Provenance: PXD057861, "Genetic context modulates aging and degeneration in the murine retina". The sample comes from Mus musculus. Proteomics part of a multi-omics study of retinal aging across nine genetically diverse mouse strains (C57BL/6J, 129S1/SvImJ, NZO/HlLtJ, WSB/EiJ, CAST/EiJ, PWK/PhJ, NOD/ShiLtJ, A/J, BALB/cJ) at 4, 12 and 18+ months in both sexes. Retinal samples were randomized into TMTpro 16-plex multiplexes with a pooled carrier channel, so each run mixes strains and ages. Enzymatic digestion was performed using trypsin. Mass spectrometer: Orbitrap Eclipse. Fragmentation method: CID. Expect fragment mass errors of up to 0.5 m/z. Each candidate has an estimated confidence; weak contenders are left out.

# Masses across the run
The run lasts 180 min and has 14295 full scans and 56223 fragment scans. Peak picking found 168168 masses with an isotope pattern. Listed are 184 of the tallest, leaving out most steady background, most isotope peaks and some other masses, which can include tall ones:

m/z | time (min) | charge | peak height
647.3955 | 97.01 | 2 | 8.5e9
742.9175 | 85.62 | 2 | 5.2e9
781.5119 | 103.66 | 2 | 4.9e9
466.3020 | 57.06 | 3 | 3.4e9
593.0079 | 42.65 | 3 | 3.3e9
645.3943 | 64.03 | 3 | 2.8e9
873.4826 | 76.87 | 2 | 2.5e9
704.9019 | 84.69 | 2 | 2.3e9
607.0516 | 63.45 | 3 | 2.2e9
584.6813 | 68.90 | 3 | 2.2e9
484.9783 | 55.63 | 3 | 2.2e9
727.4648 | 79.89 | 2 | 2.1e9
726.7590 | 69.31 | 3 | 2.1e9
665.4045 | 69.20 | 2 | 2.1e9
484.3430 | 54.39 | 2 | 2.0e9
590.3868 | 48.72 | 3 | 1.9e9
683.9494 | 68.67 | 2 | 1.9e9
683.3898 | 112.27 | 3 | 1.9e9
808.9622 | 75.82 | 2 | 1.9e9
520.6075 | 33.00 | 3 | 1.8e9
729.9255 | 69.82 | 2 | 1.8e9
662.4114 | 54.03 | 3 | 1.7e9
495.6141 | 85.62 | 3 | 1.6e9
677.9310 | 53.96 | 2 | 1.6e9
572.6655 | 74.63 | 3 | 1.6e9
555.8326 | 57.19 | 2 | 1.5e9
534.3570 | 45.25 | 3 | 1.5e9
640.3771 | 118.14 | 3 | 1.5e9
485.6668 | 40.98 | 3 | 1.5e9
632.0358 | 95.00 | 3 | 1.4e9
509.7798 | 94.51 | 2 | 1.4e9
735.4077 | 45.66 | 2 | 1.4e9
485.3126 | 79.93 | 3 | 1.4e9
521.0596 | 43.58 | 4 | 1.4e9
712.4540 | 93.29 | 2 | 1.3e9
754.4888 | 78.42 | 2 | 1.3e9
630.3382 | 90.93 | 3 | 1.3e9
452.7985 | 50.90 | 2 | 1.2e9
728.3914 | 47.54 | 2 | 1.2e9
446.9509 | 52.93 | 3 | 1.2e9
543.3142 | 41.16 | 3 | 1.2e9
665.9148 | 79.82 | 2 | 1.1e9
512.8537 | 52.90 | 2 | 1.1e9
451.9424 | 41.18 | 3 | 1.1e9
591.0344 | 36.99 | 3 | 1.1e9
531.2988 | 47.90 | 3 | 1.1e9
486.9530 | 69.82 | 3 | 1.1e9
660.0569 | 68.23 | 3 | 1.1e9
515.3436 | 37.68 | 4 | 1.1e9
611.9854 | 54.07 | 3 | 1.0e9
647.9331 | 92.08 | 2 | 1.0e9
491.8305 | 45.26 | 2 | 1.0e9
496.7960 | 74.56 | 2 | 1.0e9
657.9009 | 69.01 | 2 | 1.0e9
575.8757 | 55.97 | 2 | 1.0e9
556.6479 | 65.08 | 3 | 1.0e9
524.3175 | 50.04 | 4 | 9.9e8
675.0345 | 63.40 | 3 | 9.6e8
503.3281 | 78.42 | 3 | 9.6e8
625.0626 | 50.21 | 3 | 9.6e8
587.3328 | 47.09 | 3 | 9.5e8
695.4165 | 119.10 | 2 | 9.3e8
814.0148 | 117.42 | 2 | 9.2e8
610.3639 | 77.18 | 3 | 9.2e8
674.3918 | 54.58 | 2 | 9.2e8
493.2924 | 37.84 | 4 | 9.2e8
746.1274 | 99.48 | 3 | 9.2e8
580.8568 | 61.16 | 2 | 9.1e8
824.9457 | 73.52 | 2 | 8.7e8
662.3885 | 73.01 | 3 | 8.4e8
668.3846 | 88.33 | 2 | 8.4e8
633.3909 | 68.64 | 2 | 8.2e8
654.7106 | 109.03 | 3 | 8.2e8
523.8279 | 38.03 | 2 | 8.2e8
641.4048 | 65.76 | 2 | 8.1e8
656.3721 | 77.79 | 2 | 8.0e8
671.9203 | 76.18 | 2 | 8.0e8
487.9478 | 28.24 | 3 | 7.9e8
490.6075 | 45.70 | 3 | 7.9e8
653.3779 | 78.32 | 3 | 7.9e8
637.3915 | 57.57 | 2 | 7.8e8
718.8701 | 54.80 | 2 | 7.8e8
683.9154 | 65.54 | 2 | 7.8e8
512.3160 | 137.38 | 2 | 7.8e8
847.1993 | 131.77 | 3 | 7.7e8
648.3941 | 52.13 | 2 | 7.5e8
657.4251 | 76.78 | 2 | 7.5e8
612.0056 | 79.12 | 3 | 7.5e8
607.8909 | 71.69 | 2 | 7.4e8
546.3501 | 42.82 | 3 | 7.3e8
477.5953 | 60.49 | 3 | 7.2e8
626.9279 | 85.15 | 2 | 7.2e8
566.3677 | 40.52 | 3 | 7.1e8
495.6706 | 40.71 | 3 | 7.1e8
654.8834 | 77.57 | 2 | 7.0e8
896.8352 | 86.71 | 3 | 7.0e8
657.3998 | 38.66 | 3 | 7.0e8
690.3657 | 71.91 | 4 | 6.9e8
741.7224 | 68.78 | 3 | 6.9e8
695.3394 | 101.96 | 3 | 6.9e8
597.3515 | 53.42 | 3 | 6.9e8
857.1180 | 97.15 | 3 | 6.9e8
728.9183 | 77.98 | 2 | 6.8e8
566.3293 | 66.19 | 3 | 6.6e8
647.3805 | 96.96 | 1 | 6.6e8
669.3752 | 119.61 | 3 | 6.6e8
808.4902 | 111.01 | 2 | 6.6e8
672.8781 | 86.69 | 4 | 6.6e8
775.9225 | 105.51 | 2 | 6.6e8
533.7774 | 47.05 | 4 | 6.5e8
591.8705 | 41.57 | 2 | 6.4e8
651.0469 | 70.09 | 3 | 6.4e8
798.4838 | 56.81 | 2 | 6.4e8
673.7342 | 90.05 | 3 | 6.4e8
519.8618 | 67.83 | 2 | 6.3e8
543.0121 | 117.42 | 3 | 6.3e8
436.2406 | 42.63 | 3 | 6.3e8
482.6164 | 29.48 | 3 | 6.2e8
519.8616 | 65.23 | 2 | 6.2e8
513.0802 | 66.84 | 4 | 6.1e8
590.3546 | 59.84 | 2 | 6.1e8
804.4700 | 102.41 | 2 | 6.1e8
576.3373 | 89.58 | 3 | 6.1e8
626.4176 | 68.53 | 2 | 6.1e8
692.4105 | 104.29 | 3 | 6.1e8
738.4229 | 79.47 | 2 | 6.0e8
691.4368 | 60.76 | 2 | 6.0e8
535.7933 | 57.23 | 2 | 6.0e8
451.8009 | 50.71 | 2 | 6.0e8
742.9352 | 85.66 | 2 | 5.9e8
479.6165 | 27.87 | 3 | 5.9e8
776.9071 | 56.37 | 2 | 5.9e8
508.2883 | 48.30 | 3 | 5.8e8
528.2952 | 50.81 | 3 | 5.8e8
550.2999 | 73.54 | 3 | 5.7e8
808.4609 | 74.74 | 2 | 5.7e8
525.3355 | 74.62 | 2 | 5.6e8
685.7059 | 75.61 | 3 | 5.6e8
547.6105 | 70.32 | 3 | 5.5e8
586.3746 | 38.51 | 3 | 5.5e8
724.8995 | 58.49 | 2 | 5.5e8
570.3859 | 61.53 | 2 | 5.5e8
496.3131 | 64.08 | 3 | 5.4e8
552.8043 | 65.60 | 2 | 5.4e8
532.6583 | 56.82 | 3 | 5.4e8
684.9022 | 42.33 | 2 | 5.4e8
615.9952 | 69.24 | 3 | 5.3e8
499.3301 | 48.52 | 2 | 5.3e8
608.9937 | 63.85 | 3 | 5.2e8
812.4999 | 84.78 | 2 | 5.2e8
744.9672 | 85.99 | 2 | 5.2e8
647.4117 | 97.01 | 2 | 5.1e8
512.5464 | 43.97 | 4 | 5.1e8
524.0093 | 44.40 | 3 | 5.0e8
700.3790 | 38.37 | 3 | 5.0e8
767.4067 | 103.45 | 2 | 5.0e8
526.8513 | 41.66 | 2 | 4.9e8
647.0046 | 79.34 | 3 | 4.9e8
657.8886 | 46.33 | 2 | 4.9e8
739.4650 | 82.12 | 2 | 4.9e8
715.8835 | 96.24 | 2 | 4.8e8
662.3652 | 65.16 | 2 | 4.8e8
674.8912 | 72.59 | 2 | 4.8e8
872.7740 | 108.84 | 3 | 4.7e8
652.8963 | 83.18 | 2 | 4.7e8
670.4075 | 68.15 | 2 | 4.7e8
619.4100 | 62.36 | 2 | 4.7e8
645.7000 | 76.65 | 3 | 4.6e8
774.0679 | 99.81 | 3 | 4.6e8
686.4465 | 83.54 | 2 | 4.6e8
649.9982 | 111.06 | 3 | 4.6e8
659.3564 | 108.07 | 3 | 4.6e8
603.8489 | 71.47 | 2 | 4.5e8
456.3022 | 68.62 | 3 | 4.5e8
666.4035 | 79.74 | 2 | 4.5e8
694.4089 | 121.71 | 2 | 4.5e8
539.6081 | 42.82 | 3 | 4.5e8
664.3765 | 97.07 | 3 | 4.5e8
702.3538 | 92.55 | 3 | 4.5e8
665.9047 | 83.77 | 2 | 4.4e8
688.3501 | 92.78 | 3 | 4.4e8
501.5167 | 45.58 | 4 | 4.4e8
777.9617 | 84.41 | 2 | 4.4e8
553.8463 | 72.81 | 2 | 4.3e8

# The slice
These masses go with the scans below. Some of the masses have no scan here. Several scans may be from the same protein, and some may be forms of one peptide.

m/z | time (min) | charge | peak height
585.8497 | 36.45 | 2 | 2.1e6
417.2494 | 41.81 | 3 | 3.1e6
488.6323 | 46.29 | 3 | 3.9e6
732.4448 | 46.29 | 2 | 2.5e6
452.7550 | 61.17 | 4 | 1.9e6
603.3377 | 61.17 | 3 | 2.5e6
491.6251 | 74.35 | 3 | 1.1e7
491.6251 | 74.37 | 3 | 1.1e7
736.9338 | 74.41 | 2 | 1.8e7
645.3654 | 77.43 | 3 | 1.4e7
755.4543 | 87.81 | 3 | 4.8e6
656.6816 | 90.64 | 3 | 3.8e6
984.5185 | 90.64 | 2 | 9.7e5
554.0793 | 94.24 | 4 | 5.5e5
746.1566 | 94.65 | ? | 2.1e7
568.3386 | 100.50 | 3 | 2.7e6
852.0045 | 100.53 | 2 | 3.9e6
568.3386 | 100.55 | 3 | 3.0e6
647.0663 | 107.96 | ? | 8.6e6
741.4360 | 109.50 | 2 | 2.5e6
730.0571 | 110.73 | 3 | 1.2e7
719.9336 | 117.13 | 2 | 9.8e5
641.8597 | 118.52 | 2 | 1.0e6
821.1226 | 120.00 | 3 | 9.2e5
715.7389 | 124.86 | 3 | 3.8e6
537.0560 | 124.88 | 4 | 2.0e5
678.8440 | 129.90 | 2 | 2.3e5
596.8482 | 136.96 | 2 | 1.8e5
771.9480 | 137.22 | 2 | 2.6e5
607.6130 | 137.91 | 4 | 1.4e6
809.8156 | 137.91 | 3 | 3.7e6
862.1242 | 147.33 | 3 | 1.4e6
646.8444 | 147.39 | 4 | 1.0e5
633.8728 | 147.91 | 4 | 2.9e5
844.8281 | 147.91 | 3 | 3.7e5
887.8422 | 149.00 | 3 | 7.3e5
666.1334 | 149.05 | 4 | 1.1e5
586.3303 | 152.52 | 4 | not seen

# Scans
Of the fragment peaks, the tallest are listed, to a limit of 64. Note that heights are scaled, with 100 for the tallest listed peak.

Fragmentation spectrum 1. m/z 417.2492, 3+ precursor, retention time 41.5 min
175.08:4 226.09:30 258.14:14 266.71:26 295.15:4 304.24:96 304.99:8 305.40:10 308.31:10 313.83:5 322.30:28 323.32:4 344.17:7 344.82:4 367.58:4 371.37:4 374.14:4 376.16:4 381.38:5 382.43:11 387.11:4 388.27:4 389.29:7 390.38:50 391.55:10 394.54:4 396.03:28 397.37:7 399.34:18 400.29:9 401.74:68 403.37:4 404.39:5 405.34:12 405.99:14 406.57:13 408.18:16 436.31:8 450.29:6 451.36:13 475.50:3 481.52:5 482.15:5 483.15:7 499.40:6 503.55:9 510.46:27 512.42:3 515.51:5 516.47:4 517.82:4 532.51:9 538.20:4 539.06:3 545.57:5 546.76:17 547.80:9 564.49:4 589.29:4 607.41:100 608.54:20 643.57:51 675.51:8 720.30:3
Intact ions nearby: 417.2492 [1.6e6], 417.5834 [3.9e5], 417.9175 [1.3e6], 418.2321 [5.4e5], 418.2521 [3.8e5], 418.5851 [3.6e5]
Candidates, best first:
- [TMTpro]-LPQPPTHR (prob. 35%)
- none of these (prob. 65%)
Source protein: Cytoplasmic dynein 1 heavy chain 1 (Dync1h1, Q9JHU4), if the peptide is right
Fragment ions:
y5 607.41
y5++ 304.24
b3 643.57
a1 390.38
y4 510.46
y5 iso1 608.54
b2 515.51

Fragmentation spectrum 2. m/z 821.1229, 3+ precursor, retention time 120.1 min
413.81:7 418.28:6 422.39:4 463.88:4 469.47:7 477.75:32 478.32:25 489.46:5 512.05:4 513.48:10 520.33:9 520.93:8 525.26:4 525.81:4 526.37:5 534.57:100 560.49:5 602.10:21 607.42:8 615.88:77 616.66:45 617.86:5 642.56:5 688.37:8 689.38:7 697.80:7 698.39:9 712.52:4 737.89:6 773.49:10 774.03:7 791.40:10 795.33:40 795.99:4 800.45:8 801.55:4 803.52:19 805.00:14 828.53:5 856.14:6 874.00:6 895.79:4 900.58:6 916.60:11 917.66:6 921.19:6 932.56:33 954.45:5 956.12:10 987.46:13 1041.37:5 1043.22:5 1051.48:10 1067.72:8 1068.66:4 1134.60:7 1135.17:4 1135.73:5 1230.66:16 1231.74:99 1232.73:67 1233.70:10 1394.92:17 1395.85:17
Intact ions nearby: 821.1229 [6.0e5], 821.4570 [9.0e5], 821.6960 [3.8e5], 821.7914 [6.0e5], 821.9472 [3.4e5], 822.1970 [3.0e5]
Candidates, best first:
- [TMTpro]-AHQANQLYPFAISLIESVR (prob. 99%)
Source protein: Cytoplasmic dynein 1 heavy chain 1 (Dync1h1, Q9JHU4)
Fragment ions:
b7++ 534.57
y11 1231.74
b8++ 615.88
y11 iso1 1232.73
b6++ 477.75
y7 803.52
y12 1394.92
y12 iso1 1395.85
b8 1230.66
y8 916.60
b2 513.48
b16++ 1051.48
b11++ 773.49
b7 1067.72
b5++ 413.81
y10 1134.60
b14-H2O++ 921.19
b10++ 737.89
y8 iso1 917.66
b6 954.45
b18-H2O++ 1135.17
b4 712.52
b7 iso1 1068.66

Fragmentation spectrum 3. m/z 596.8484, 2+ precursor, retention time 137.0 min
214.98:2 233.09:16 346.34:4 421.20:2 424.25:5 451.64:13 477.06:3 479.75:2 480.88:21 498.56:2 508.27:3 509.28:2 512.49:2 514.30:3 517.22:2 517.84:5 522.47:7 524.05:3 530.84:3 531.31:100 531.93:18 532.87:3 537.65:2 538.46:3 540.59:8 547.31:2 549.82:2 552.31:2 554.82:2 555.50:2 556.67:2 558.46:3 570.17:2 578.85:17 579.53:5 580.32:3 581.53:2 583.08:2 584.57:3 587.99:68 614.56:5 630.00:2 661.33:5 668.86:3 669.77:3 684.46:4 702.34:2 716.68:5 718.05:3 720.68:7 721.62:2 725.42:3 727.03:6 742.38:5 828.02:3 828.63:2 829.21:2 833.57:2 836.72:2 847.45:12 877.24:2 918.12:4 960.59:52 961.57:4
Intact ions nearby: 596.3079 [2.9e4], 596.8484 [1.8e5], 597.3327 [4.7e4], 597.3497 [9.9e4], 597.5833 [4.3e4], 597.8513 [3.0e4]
Candidates, best first:
- [TMTpro]-INEWLTL (prob. 90%)
Source protein: Cytoplasmic dynein 1 heavy chain 1 (Dync1h1, Q9JHU4)
Fragment ions:
precursor-H2O++ 587.99
b5 960.59
y2 233.09
b4 847.45
y3 346.34
b5 iso1 961.57

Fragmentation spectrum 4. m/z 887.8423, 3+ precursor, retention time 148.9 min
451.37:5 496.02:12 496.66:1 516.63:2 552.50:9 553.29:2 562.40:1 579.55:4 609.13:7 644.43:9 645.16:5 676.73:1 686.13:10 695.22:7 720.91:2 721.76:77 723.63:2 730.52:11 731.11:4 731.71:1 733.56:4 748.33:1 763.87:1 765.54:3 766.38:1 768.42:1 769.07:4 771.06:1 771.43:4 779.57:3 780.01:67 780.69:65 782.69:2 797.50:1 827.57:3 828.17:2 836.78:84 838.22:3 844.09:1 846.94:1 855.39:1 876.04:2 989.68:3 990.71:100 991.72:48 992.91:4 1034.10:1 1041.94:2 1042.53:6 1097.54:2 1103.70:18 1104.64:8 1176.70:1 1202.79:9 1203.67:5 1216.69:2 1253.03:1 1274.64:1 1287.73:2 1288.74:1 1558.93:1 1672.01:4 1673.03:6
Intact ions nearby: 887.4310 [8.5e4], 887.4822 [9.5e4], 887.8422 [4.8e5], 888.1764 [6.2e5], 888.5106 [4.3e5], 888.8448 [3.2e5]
Candidates, best first:
- [TMTpro]-EIADLGEALATAVIPQWQK[TMTpro] (prob. 99%)
Source protein: Alanine--tRNA ligase, cytoplasmic (Aars1, Q8BGQ7)
Fragment ions:
y5 990.71
b14++ 836.78
b12-H2O++ 721.76
y11++ or b13++ 780.01
y5 iso1 991.72
y6 1103.70
y5++ 496.02
b12++ 730.52
b11-H2O++ 686.13
y6++ or b8++ 552.50
y7 1202.79
b10++ 644.43
y6 iso1 1104.64
b11++ 695.22
b9++ 609.13
y7 iso1 1203.67
y1 451.37
b14 1672.01
y2 579.55
b4 733.56
b14-H2O++ 827.57
y3 765.54
y10++ 723.63
b10 1287.73
b9 1216.69
y3 iso1 766.38
b10 iso1 1288.74

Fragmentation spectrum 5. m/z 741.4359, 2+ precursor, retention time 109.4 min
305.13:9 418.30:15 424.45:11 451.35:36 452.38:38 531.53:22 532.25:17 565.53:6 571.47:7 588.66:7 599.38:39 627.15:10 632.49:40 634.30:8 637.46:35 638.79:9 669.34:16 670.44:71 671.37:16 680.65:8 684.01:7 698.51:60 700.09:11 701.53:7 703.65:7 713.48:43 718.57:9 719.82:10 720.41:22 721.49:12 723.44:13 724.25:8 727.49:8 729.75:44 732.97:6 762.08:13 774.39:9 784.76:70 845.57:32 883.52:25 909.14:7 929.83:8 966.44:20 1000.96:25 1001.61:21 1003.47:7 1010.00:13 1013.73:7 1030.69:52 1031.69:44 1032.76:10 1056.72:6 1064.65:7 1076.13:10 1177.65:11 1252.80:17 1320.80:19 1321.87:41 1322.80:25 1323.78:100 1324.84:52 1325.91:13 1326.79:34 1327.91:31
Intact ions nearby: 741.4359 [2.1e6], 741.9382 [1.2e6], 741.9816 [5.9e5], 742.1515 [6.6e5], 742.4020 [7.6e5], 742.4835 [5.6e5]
Candidates, best first:
- [TMTpro]-FFVFGEK[TMTpro] (prob. 98%)
Source protein: ATP-dependent RNA helicase A (Dhx9, O70133)
Fragment ions:
a3 670.44
b3 698.51
y6 1030.69
b2 599.38
b1 452.38
y1 451.35
y3 637.46
b4 845.57
y5 883.52
a1 424.45
b3-H2O 680.65
a2 571.47

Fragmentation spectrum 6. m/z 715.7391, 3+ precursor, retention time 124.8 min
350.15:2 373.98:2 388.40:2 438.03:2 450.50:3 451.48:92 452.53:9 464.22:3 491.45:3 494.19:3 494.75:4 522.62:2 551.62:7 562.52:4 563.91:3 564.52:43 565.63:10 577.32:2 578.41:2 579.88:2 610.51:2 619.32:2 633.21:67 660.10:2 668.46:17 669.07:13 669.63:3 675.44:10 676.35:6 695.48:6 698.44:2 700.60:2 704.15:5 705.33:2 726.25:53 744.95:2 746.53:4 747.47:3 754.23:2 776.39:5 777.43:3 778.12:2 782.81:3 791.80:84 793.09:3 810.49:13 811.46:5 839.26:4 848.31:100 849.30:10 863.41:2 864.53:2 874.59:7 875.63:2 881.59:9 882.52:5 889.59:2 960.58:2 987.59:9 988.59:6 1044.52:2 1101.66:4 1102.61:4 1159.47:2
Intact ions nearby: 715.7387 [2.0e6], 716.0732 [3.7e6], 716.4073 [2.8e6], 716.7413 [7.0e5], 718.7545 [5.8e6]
Candidates, best first:
- [TMTpro]-WAIAQLNYADMLK[TMTpro] (prob. 99%)
Source protein: Cytoplasmic dynein 1 heavy chain 1 (Dync1h1, Q9JHU4)
Fragment ions:
b12++ 848.31
y1 451.48
b11++ 791.80
b8++ 633.21
b10++ 726.25
y2 564.52
b9++ 668.46
y4 810.49
y2 iso1 565.63
b3 675.44
y5 881.59
b6 987.59
y1 iso1 452.53
b5 874.59
y3 695.48
b6 iso1 988.59
b3 iso1 676.35
y4 iso1 811.46
y5 iso1 882.52
b7 1101.66
b4 746.53
b1 491.45
y6 1044.52
y7++ 579.88
b5 iso1 875.63

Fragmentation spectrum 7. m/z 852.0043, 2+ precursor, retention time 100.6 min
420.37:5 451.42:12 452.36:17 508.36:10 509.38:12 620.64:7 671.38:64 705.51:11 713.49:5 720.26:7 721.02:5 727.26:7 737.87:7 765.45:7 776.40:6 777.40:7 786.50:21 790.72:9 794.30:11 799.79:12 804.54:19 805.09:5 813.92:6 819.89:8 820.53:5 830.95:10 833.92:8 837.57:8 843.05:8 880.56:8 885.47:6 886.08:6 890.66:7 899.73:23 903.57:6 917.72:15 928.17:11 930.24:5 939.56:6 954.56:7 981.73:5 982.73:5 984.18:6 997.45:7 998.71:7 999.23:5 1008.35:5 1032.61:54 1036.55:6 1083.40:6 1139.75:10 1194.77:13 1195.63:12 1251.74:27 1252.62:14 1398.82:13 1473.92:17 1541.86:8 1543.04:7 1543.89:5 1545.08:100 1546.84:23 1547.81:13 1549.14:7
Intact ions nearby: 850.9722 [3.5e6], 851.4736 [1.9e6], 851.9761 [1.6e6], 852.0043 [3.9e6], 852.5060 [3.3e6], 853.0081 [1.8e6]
Candidates, best first:
- [TMTpro]-FGPVVIDYGK[TMTpro] (prob. 99%)
Source protein: Cytoplasmic dynein 1 heavy chain 1 (Dync1h1, Q9JHU4)
Fragment ions:
y3 671.38
b7 1032.61
y9 1251.74
y5 or b6-H2O 899.73
y4 786.50
b5 804.54
b1 452.36
b6 917.72
y9 iso1 1252.62
y8 1194.77
y1 451.42
b2 509.38
b4 705.51
y2 508.36
precursor-H2O++ 843.05
y6 998.71

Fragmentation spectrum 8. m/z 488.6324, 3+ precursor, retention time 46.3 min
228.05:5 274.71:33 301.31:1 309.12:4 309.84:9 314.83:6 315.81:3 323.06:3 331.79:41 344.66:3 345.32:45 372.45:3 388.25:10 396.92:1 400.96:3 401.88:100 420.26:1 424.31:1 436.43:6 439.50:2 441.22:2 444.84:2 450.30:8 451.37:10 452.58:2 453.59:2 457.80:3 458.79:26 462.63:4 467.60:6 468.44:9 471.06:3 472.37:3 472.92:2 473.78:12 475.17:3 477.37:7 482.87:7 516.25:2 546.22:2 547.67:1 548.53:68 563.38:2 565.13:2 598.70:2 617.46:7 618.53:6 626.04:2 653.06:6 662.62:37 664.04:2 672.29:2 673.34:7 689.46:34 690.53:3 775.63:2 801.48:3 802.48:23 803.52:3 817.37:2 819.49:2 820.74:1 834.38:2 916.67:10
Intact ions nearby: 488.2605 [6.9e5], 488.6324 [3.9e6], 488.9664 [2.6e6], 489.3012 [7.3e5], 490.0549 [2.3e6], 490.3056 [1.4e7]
Candidates, best first:
- [TMTpro]-ANQAINPK[TMTpro] (prob. 99%)
Source protein: Probable ATP-dependent RNA helicase DDX5 (Ddx5, Q61656) (or a close relative)
Fragment ions:
b5++ 401.88
y2 548.53
b4++ 345.32
y3++ 331.79
y3 662.62
b4 689.46
y2++ 274.71
b6++ 458.79
b5 802.48
y4++ 388.25
y1 451.37
b6 916.67
b3++ 309.84
b5 iso1 803.52
b4 iso1 690.53
b2-H2O 472.37

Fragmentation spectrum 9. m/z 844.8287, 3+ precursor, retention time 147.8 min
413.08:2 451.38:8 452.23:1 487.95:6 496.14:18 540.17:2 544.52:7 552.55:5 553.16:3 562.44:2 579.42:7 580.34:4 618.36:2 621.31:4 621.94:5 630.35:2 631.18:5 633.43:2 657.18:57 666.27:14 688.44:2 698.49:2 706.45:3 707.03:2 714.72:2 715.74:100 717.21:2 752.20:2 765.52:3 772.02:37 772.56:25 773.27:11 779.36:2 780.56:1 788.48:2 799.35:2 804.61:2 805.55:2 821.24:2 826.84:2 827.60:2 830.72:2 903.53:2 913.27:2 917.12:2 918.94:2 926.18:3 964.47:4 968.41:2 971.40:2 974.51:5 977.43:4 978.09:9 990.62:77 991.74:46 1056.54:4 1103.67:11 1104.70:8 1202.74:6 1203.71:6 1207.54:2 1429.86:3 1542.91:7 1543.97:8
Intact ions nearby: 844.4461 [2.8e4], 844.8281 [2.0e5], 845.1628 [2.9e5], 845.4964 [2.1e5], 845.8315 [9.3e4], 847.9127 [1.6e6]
Compared with scan 4, the neutral mass is about 129.04 Da lighter. Recurring here: that scan's y1, y2, y3, y5, y5++, y6 and y7. Shifted by that mass, divided by the ion's charge: scan 4's b11++ to 630.35 (b10++ here), b12++ to 666.27 (b11++ here), b14 to 1542.91 (b13 here), b14++ to 772.02 (b13++ here).
Candidates, best first:
- [TMTpro]-IADLGEALATAVIPQWQK[TMTpro] (prob. 99%)
Source protein: Alanine--tRNA ligase, cytoplasmic (Aars1, Q8BGQ7)
Fragment ions:
b12++ 715.74
y5 990.62
b11-H2O++ 657.18
y5 iso1 991.74
b13++ 772.02
y5++ 496.14
b11++ 666.27
y6 1103.67
y6 iso1 1104.70
b13 iso1 1543.97
y1 451.38
b13 1542.91
y2 579.42
y7 1202.74
y7 iso1 1203.71
y6++ 552.55
b7 974.51
b12-H2O++ 706.45
b12 1429.86
y3 765.52
b10++ 630.35
b6 903.53
y1 iso1 452.23

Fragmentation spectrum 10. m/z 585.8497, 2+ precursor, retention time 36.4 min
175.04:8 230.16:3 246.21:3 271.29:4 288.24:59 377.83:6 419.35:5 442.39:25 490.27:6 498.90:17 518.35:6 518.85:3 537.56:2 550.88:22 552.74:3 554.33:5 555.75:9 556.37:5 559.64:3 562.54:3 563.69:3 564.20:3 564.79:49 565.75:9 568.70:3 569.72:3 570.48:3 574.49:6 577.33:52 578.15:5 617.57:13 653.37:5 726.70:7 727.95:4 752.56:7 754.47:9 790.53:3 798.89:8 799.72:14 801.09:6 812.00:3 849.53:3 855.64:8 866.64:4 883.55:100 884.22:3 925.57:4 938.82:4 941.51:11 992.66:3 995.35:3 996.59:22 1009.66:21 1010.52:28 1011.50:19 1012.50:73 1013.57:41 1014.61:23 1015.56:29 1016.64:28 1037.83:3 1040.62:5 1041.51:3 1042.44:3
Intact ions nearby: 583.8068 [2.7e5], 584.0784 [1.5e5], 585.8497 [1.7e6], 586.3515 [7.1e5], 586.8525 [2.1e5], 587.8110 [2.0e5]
Candidates, best first:
- [TMTpro]-NVVHELR (prob. 99%)
Source protein: Cytoplasmic dynein 1 heavy chain 1 (Dync1h1, Q9JHU4)
Fragment ions:
b5 883.55
y2 288.24
precursor-H2O++ 577.33
b5++ 442.39
b6 996.59
b6++ 498.90
b3 617.57
b4 754.47
y1 175.04
y6 752.56
b2 518.35
y4 554.33
y5 653.37
b1 419.35
y2-NH3 271.29

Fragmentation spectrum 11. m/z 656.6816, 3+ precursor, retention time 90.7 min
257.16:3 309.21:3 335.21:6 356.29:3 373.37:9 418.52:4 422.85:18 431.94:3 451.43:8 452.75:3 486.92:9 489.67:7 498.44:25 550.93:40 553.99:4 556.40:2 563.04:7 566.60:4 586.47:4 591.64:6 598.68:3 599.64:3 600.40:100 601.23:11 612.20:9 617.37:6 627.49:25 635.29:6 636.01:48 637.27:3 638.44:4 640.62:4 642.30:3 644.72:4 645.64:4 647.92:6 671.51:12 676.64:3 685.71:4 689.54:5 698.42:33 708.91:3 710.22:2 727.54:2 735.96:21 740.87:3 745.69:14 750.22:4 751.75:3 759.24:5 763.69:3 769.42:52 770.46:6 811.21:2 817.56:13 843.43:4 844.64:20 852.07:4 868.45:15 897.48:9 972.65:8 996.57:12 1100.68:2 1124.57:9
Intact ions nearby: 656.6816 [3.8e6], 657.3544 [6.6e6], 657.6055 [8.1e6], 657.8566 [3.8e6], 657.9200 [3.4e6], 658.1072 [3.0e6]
Candidates, best first:
- [TMTpro]-LAQQVQQVAAEYC[Carbamidomethyl]R (prob. 99%)
Source protein: Probable ATP-dependent RNA helicase DDX5 (Ddx5, Q61656)
Fragment ions:
b8++ 600.40
y6 769.42
b9++ 636.01
b7++ 550.93
y5 698.42
y4 627.49
y3 498.44
b11++ 735.96
b5 844.64
b5++ 422.85
y7 868.45
b4 745.69
b12++ 817.56
y8 996.57
b10++ 671.51
b4++ 373.37
y9 1124.57
b13++ 897.48
y10++ 612.20
b6++ 486.92
b6 972.65
y9++ 563.04
y2 335.21
b3 617.37
y6 iso1 770.46
b1 418.52
y11++ 676.64
b7 1100.68

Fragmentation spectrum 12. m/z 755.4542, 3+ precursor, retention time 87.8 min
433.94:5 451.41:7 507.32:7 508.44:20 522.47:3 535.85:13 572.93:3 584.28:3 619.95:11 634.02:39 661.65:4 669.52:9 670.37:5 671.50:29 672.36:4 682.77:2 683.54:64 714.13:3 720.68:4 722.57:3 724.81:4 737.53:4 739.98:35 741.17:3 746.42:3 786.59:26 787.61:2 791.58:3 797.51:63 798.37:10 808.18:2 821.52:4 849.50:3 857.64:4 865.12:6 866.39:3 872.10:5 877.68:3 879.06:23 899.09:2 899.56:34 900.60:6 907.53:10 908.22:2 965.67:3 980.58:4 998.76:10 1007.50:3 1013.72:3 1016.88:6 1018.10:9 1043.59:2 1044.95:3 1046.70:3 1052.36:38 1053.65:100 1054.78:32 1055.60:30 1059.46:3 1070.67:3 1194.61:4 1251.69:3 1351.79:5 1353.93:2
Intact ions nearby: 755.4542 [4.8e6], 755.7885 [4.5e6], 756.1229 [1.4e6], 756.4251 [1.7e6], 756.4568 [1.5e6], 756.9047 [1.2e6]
Against scan 7, this peptide measures about 561.35 Da heavier. Shared peaks include that scan's y1, y2, y3, y4 and y6. Moved by the same mass: scan 7's b1 to 1013.72 (b3 here), b2 to 1070.67 (b4 here).
Candidates, best first:
- [TMTpro]-K[TMTpro]EFGPVVIDYGK[TMTpro] (prob. 99%)
Source protein: Cytoplasmic dynein 1 heavy chain 1 (Dync1h1, Q9JHU4)
Fragment ions:
b4-NH3 1053.65
b7++ 683.54
b9++ 797.51
b6++ 634.02
b8++ 739.98
y5 899.56
b4-NH3 iso1 1054.78
y3 671.50
y4 786.59
b10++ 879.06
y2 508.44
b4++ 535.85
y6 998.76
b11++ 907.53
y1 451.41
y5 iso1 900.60
b2++ 433.94
b1 737.53
y3 iso1 672.36
b4 1070.67
b3 1013.72
y4 iso1 787.61

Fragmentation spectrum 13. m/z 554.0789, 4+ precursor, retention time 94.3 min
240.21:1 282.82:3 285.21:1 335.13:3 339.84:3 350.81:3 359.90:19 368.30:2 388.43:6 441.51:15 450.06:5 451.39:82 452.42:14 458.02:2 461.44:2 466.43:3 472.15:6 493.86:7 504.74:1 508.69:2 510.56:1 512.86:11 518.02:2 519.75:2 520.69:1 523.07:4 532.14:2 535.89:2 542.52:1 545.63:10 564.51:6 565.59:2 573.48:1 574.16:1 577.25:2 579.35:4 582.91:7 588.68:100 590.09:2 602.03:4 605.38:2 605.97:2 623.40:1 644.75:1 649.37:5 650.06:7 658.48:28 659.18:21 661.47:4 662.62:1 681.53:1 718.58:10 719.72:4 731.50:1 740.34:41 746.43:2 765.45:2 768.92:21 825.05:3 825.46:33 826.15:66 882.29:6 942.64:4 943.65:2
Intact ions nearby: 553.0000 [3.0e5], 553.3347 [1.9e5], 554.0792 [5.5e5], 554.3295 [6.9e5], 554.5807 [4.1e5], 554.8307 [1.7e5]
Candidates, best first:
- [TMTpro]-GGYVLHIGTIYGNLK[TMTpro] (prob. 99%)
Source protein: Alanine--tRNA ligase, cytoplasmic (Aars1, Q8BGQ7)
Fragment ions:
y1 451.39
b11++ 740.34
b13++ 825.46
b10++ 658.48
b12++ 768.92
y1 iso1 452.42
y4-NH3 718.58
b14++ 882.29
y2 564.51
b7++ 523.07
y3-NH3 661.47
b9++ 602.03
y4-NH3 iso1 719.72
y3++ 339.84
b6++ 466.43
y2 iso1 565.59
y4++ 368.30
y3-NH3 iso1 662.62

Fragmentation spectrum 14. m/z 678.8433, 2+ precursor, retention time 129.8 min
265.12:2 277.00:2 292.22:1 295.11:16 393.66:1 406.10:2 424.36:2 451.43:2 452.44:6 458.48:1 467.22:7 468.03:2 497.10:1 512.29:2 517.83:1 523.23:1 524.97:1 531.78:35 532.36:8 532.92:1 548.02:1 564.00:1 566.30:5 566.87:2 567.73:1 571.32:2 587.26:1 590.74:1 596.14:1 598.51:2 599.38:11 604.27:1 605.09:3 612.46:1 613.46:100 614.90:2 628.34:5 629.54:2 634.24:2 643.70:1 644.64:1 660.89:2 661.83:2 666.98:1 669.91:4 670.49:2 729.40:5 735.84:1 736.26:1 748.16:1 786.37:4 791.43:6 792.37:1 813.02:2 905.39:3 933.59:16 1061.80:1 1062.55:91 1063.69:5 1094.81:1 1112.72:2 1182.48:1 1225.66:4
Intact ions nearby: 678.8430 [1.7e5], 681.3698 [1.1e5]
Candidates, best first:
- [TMTpro]-FNYGFEYL (prob. 99%)
Source protein: Cytoplasmic dynein 1 heavy chain 1 (Dync1h1, Q9JHU4)
Fragment ions:
b6 1062.55
y2 295.11
b5 933.59
y6 791.43
b1 452.44
b2 566.30
b3 729.40
b6 iso1 1063.69
y5 628.34
b4 786.37
precursor-H2O++ 669.91
b7 1225.66
y7 905.39
y4 571.32
y6 iso1 792.37

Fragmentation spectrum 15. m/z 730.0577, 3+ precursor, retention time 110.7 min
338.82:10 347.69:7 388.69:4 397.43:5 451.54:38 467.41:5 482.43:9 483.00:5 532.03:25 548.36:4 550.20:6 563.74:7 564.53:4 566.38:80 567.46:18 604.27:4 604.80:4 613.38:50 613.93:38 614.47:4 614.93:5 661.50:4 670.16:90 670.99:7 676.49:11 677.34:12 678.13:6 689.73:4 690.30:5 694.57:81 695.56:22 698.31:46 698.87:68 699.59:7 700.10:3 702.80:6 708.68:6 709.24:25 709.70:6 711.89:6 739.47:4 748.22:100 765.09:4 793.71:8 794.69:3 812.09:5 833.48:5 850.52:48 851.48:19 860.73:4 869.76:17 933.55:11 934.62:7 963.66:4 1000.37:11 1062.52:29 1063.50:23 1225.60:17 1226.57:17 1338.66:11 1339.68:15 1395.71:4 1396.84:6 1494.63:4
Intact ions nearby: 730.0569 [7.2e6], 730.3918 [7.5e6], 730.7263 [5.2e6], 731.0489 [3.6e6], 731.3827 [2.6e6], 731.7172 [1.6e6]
Relative to scan 14, the neutral mass is about 831.48 Da heavier. Recurring here: scan 14's b5, b6 and b7.
Candidates, best first:
- [TMTpro]-FNYGFEYLGVQDK[TMTpro] (prob. 99%)
Source protein: Cytoplasmic dynein 1 heavy chain 1 (Dync1h1, Q9JHU4)
Fragment ions:
b10++ 748.22
b8++ 670.16
y3 694.57
y2 or b2 566.38
b7++ 613.38
y5 850.52
b9++ 698.31
y1 451.54
b6 1062.52
b6++ 532.03
b6 iso1 1063.50
y3 iso1 695.56
y5 iso1 851.48
b7 1225.60
b12++ 869.76
y3-NH3 677.34
y3-H2O 676.49
b5 933.55
b8 1338.66
y6++ 482.43
b5 iso1 934.62
y3++ 347.69
y5-NH3 833.48
y4++ 397.43
b9 1395.71
b7-H2O++ 604.27
y6 963.66

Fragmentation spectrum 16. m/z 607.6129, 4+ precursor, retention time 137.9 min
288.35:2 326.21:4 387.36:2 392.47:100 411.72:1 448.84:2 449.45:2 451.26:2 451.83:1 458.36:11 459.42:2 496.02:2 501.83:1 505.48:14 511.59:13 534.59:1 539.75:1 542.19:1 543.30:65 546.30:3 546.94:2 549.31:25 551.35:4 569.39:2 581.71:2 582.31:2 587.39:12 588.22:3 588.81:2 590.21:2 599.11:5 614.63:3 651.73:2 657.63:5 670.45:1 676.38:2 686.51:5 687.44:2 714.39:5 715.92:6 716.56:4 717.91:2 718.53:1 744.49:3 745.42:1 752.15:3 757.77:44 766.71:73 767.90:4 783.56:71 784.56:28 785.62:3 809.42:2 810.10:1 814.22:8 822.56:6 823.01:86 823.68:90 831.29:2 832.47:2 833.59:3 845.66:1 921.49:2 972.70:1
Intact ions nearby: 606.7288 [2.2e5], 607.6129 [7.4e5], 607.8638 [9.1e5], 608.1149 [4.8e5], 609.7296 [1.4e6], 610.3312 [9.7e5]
Candidates, best first:
- [TMTpro]-GIFEALRPLETLPVEGLIR (prob. 99%)
Source protein: Cytoplasmic dynein 1 heavy chain 1 (Dync1h1, Q9JHU4)
Fragment ions:
y7++ 392.47
b12++ 823.01
b11++ 766.71
y7 783.56
b11-H2O++ 757.77
y7 iso1 784.56
y5 587.39
y4 458.36
b10++ 715.92
b5 822.56
y6 686.51
y5 iso1 588.22
y4 iso1 459.42
y6 iso1 687.44

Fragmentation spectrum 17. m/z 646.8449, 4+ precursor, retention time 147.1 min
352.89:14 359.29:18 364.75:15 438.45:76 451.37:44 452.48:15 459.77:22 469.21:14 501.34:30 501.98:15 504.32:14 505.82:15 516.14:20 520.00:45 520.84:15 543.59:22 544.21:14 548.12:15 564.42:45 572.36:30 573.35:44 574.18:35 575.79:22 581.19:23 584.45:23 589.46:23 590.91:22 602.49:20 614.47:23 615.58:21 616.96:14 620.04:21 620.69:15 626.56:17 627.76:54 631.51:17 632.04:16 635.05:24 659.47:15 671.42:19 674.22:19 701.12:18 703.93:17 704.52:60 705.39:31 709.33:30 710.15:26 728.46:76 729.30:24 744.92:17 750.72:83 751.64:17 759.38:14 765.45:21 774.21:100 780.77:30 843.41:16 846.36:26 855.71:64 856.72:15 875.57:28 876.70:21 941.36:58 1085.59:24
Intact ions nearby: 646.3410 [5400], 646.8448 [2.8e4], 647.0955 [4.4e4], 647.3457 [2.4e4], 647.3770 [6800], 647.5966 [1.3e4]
Candidates, best first:
- [TMTpro]-PVLNFYEANFPANVMDVIAR (prob. 99%)
Source protein: Probable ATP-dependent RNA helicase DDX5 (Ddx5, Q61656)
Fragment ions:
y14++ 774.21
b10++ 750.72
b4 728.46
y15++ 855.71
y6 704.52
b14++ 941.36
y5 573.35
y6 iso1 705.39
b2 501.34
y13++ 709.33
b5 875.57
b4 iso1 729.30
y10 1085.59
b3 614.47
y10++ 543.59
y3 359.29
y11++ 616.96
y6++ 352.89

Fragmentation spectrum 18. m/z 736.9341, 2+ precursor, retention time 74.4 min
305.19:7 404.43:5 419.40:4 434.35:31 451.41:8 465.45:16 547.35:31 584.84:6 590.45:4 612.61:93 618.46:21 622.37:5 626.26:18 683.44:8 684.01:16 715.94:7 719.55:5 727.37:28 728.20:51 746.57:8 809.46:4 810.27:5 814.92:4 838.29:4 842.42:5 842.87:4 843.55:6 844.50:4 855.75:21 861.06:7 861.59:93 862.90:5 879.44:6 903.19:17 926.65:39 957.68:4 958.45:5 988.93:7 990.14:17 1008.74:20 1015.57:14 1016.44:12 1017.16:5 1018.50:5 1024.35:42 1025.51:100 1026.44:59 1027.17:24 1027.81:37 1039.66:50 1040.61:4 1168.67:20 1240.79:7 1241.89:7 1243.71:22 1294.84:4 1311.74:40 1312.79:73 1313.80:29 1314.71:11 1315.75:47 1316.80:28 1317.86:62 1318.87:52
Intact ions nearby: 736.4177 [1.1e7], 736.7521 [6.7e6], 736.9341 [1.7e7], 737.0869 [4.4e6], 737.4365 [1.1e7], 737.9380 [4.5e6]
Candidates, best first:
- [TMTpro]-EIAQEFK[TMTpro] (prob. 90%)
Source protein: Annexin A5 (Anxa5, P48036)
Fragment ions:
precursor-H2O++ 728.20
y6 1039.66
y5 926.65
b2 547.35
b1 434.35
y3 727.37
b3 618.46
y4 855.75
b4 746.57
y1 451.41
y6 iso1 1040.61
y4-H2O++ 419.40
a3 590.45

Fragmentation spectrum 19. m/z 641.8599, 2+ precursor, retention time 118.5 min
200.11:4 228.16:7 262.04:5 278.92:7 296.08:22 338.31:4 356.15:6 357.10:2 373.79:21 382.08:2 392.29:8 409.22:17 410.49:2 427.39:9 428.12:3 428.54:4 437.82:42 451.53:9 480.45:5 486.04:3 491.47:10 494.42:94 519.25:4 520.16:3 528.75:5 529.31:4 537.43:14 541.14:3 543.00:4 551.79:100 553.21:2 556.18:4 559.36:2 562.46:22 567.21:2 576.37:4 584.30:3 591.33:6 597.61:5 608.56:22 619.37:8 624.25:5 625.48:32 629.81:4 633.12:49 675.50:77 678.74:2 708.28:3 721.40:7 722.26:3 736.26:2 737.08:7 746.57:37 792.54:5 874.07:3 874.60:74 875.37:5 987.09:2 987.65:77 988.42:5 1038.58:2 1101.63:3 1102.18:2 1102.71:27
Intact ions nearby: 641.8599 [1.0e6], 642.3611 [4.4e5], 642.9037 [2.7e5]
Against scan 6, the neutral mass is about 862.49 Da lighter. Shared peaks include that scan's b1, b3, b4, b5, b6 and b7.
Candidates, best first:
- [TMTpro]-WAIAQLNY (prob. 99%)
Source protein: Cytoplasmic dynein 1 heavy chain 1 (Dync1h1, Q9JHU4)
Fragment ions:
b6 987.65
b3 675.50
b5 874.60
precursor-H2O++ 633.12
b4 746.57
y5 608.56
b2 562.46
y2 296.08
y3 409.22
y4 537.43
b1 491.47
y3-NH3 392.29
y6 721.40
y5-NH3 591.33
y7 792.54
y6 iso1 722.26
b7 1101.63

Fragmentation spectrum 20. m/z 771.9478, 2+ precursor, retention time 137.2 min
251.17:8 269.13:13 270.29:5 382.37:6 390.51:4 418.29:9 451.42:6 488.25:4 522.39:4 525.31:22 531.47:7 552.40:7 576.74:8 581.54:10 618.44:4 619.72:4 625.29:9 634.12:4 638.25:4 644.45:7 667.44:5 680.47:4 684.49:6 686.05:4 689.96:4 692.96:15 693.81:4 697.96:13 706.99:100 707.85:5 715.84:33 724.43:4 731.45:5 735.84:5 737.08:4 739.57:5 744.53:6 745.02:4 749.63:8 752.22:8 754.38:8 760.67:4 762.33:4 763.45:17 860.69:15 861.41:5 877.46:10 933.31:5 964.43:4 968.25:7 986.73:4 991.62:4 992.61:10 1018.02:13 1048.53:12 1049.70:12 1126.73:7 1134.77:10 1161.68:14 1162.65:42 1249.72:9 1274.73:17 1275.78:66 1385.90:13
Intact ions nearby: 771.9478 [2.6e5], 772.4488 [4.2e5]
Candidates, best first:
- [TMTpro]-IAELEMGLLHL (prob. 90%)
Source protein: Cytoplasmic dynein 1 heavy chain 1 (Dync1h1, Q9JHU4)
Fragment ions:
b9 1274.73
b5 860.69
b8 1161.68
y2 269.13
b7 1048.53
b1 418.29
y2-H2O 251.17
y5 552.40
y3 382.37
b4 731.45
b3 618.44
b6 991.62

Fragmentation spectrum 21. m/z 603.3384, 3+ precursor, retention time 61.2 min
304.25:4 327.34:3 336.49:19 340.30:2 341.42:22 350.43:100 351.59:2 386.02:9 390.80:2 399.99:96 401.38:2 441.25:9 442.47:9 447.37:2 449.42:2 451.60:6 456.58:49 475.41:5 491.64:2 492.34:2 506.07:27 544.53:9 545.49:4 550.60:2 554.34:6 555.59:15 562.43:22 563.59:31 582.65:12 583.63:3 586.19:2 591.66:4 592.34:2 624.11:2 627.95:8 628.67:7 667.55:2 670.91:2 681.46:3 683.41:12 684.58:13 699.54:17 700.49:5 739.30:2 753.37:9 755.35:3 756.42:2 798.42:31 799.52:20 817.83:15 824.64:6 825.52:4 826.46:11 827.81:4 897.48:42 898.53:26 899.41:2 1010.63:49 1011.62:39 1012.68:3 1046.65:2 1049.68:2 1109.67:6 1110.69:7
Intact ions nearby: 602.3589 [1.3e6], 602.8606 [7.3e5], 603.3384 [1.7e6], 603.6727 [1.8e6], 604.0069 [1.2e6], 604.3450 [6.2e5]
Candidates, best first:
- [TMTpro]-GISHVIVDEIHER (prob. 99%)
Source protein: ATP-dependent RNA helicase A (Dhx9, O70133)
Fragment ions:
b4++ 350.43
y6++ or b5++ 399.99
b6++ 456.58
b7 or y8 1010.63
y7 897.48
b8++ 563.59
y6 798.42
b7++ or y8++ 506.07
y7 iso1 898.53
b3 562.43
y6 iso1 799.52
b4 699.54
y9++ 555.59
b12++ 817.83
b10++ 684.58
y5 683.41
b11++ 753.37
y3 441.25
b9++ 627.95
y4 554.34
y9 1109.67
b4 iso1 700.49
b2 475.41
y2 304.25
b4-H2O 681.46
y7++ 449.42

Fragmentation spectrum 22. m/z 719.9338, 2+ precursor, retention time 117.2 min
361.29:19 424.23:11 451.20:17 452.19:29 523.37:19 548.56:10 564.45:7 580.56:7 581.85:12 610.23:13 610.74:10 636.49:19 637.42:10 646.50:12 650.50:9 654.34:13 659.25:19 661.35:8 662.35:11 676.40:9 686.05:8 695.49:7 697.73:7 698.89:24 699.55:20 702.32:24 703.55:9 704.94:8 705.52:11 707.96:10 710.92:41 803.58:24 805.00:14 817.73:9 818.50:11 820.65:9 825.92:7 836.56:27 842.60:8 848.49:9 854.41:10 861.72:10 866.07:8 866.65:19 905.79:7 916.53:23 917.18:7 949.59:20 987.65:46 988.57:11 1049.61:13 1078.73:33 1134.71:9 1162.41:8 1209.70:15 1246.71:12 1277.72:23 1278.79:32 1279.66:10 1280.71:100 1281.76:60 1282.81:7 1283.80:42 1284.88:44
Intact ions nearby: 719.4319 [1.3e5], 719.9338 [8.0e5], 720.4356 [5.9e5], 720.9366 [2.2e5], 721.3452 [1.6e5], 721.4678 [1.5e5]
Candidates, best first:
- [TMTpro]-FAISLIESVR (prob. 99%)
Source protein: Cytoplasmic dynein 1 heavy chain 1 (Dync1h1, Q9JHU4)
Fragment ions:
y9 987.65
precursor-H2O++ 710.92
b7 1078.73
b1 452.19
b5 836.56
y7 803.58
y8 916.53
b6 949.59
b2 523.37
y3 361.29
b3 636.49
b9-H2O 1246.71
b4-H2O 705.52
b5-H2O 818.50
y9 iso1 988.57
b3 iso1 637.42
a4 695.49

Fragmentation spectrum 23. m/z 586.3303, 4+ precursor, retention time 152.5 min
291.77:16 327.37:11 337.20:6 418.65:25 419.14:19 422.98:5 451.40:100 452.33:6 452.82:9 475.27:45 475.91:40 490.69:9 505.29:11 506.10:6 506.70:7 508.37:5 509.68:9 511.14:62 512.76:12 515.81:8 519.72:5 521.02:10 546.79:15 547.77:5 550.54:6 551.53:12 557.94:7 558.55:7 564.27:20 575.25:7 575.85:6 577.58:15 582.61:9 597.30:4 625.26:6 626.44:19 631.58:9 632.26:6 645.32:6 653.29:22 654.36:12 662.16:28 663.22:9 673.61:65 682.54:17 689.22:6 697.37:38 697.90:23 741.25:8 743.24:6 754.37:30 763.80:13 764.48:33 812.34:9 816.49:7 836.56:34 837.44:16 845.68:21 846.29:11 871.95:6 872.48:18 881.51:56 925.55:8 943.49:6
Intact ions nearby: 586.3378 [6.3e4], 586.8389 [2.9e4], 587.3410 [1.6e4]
Candidates, best first:
- [TMTpro]-SIPAYLAETLYYAMK[TMTpro] (prob. 99%)
Source protein: Annexin A5 (Anxa5, P48036)
Fragment ions:
y1 451.40
b4 or b10-H2O++ 673.61
b7++ 511.14
y9++ 697.37
b5 836.56
y10++ 754.37
y8++ 662.16
b12++ 845.68
b10++ 682.54
y2++ 291.77
b5 iso1 837.44
y3++ 327.37
b2 505.29
y2 582.61
y4 816.49
y1 iso1 452.33
y7++ 597.30

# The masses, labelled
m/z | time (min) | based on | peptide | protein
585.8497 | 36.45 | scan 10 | [TMTpro]-NVVHELR | Dync1h1
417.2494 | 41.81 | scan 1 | [TMTpro]-LPQPPTHR (only a guess) | Dync1h1, if the peptide is right
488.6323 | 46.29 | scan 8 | [TMTpro]-ANQAINPK[TMTpro] | Ddx5 (or a close relative)
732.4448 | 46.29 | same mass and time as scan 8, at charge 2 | [TMTpro]-ANQAINPK[TMTpro] | Ddx5 (or a close relative)
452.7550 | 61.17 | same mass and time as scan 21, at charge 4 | [TMTpro]-GISHVIVDEIHER | Dhx9
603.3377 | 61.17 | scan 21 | [TMTpro]-GISHVIVDEIHER | Dhx9
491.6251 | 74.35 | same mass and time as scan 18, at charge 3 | [TMTpro]-EIAQEFK[TMTpro] | Anxa5
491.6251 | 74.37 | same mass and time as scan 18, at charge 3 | [TMTpro]-EIAQEFK[TMTpro] | Anxa5
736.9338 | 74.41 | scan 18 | [TMTpro]-EIAQEFK[TMTpro] | Anxa5
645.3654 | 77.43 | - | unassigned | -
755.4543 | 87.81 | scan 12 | [TMTpro]-K[TMTpro]EFGPVVIDYGK[TMTpro] | Dync1h1
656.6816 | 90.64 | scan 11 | [TMTpro]-LAQQVQQVAAEYC[Carbamidomethyl]R | Ddx5
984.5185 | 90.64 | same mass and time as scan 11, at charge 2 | [TMTpro]-LAQQVQQVAAEYC[Carbamidomethyl]R | Ddx5
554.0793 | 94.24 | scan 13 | [TMTpro]-GGYVLHIGTIYGNLK[TMTpro] | Aars1
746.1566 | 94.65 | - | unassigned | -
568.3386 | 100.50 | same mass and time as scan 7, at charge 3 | [TMTpro]-FGPVVIDYGK[TMTpro] | Dync1h1
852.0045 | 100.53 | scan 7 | [TMTpro]-FGPVVIDYGK[TMTpro] | Dync1h1
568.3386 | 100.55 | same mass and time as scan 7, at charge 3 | [TMTpro]-FGPVVIDYGK[TMTpro] | Dync1h1
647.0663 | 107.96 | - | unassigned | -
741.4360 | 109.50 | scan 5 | [TMTpro]-FFVFGEK[TMTpro] | Dhx9
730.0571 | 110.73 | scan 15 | [TMTpro]-FNYGFEYLGVQDK[TMTpro] | Dync1h1
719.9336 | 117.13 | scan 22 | [TMTpro]-FAISLIESVR | Dync1h1
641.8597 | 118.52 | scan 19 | [TMTpro]-WAIAQLNY | Dync1h1
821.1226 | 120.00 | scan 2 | [TMTpro]-AHQANQLYPFAISLIESVR | Dync1h1
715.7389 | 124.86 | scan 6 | [TMTpro]-WAIAQLNYADMLK[TMTpro] | Dync1h1
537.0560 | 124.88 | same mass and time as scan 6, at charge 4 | [TMTpro]-WAIAQLNYADMLK[TMTpro] | Dync1h1
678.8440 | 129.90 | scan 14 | [TMTpro]-FNYGFEYL | Dync1h1
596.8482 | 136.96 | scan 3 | [TMTpro]-INEWLTL | Dync1h1
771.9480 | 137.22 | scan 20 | [TMTpro]-IAELEMGLLHL | Dync1h1
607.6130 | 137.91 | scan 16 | [TMTpro]-GIFEALRPLETLPVEGLIR | Dync1h1
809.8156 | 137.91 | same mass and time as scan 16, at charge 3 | [TMTpro]-GIFEALRPLETLPVEGLIR | Dync1h1
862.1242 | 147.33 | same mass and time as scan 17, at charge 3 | [TMTpro]-PVLNFYEANFPANVMDVIAR | Ddx5
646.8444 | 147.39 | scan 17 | [TMTpro]-PVLNFYEANFPANVMDVIAR | Ddx5
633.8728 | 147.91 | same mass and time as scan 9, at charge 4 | [TMTpro]-IADLGEALATAVIPQWQK[TMTpro] | Aars1
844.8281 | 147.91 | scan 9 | [TMTpro]-IADLGEALATAVIPQWQK[TMTpro] | Aars1
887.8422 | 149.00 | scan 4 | [TMTpro]-EIADLGEALATAVIPQWQK[TMTpro] | Aars1
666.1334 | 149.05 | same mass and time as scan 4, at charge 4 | [TMTpro]-EIADLGEALATAVIPQWQK[TMTpro] | Aars1
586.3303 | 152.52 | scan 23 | [TMTpro]-SIPAYLAETLYYAMK[TMTpro] | Anxa5

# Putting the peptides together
- Scans 2, 3, 6, 7, 10, 12, 14, 15, 16, 19, 20 and 22: 12 peptides of Cytoplasmic dynein 1 heavy chain 1 (Dync1h1, Q9JHU4). These scans cover residues 184-194, 766-784, 955-961, 1098-1109, 1696-1702, 1864-1876, 2803-2821 and 3393-3405 of its 4644 residues. Scan 1 may belong here too.
- Scans 4, 9 and 13: 3 peptides of Alanine--tRNA ligase, cytoplasmic (Aars1, Q8BGQ7). These scans cover residues 570-584 and 794-812 of its 968 residues.
- Scans 5 and 21: 2 peptides of ATP-dependent RNA helicase A (Dhx9, O70133). These scans cover residues 506-518 and 1044-1050 of its 1380 residues.
- Scans 8, 11 and 17: 3 peptides of Probable ATP-dependent RNA helicase DDX5 (Ddx5, Q61656). These scans cover residues 92-111, 179-192 and 463-470 of its 614 residues. 1 of the peptides could also come from a close relative.
- Scans 18 and 23: 2 peptides of Annexin A5 (Anxa5, P48036). These scans cover residues 50-56 and 244-258 of its 319 residues.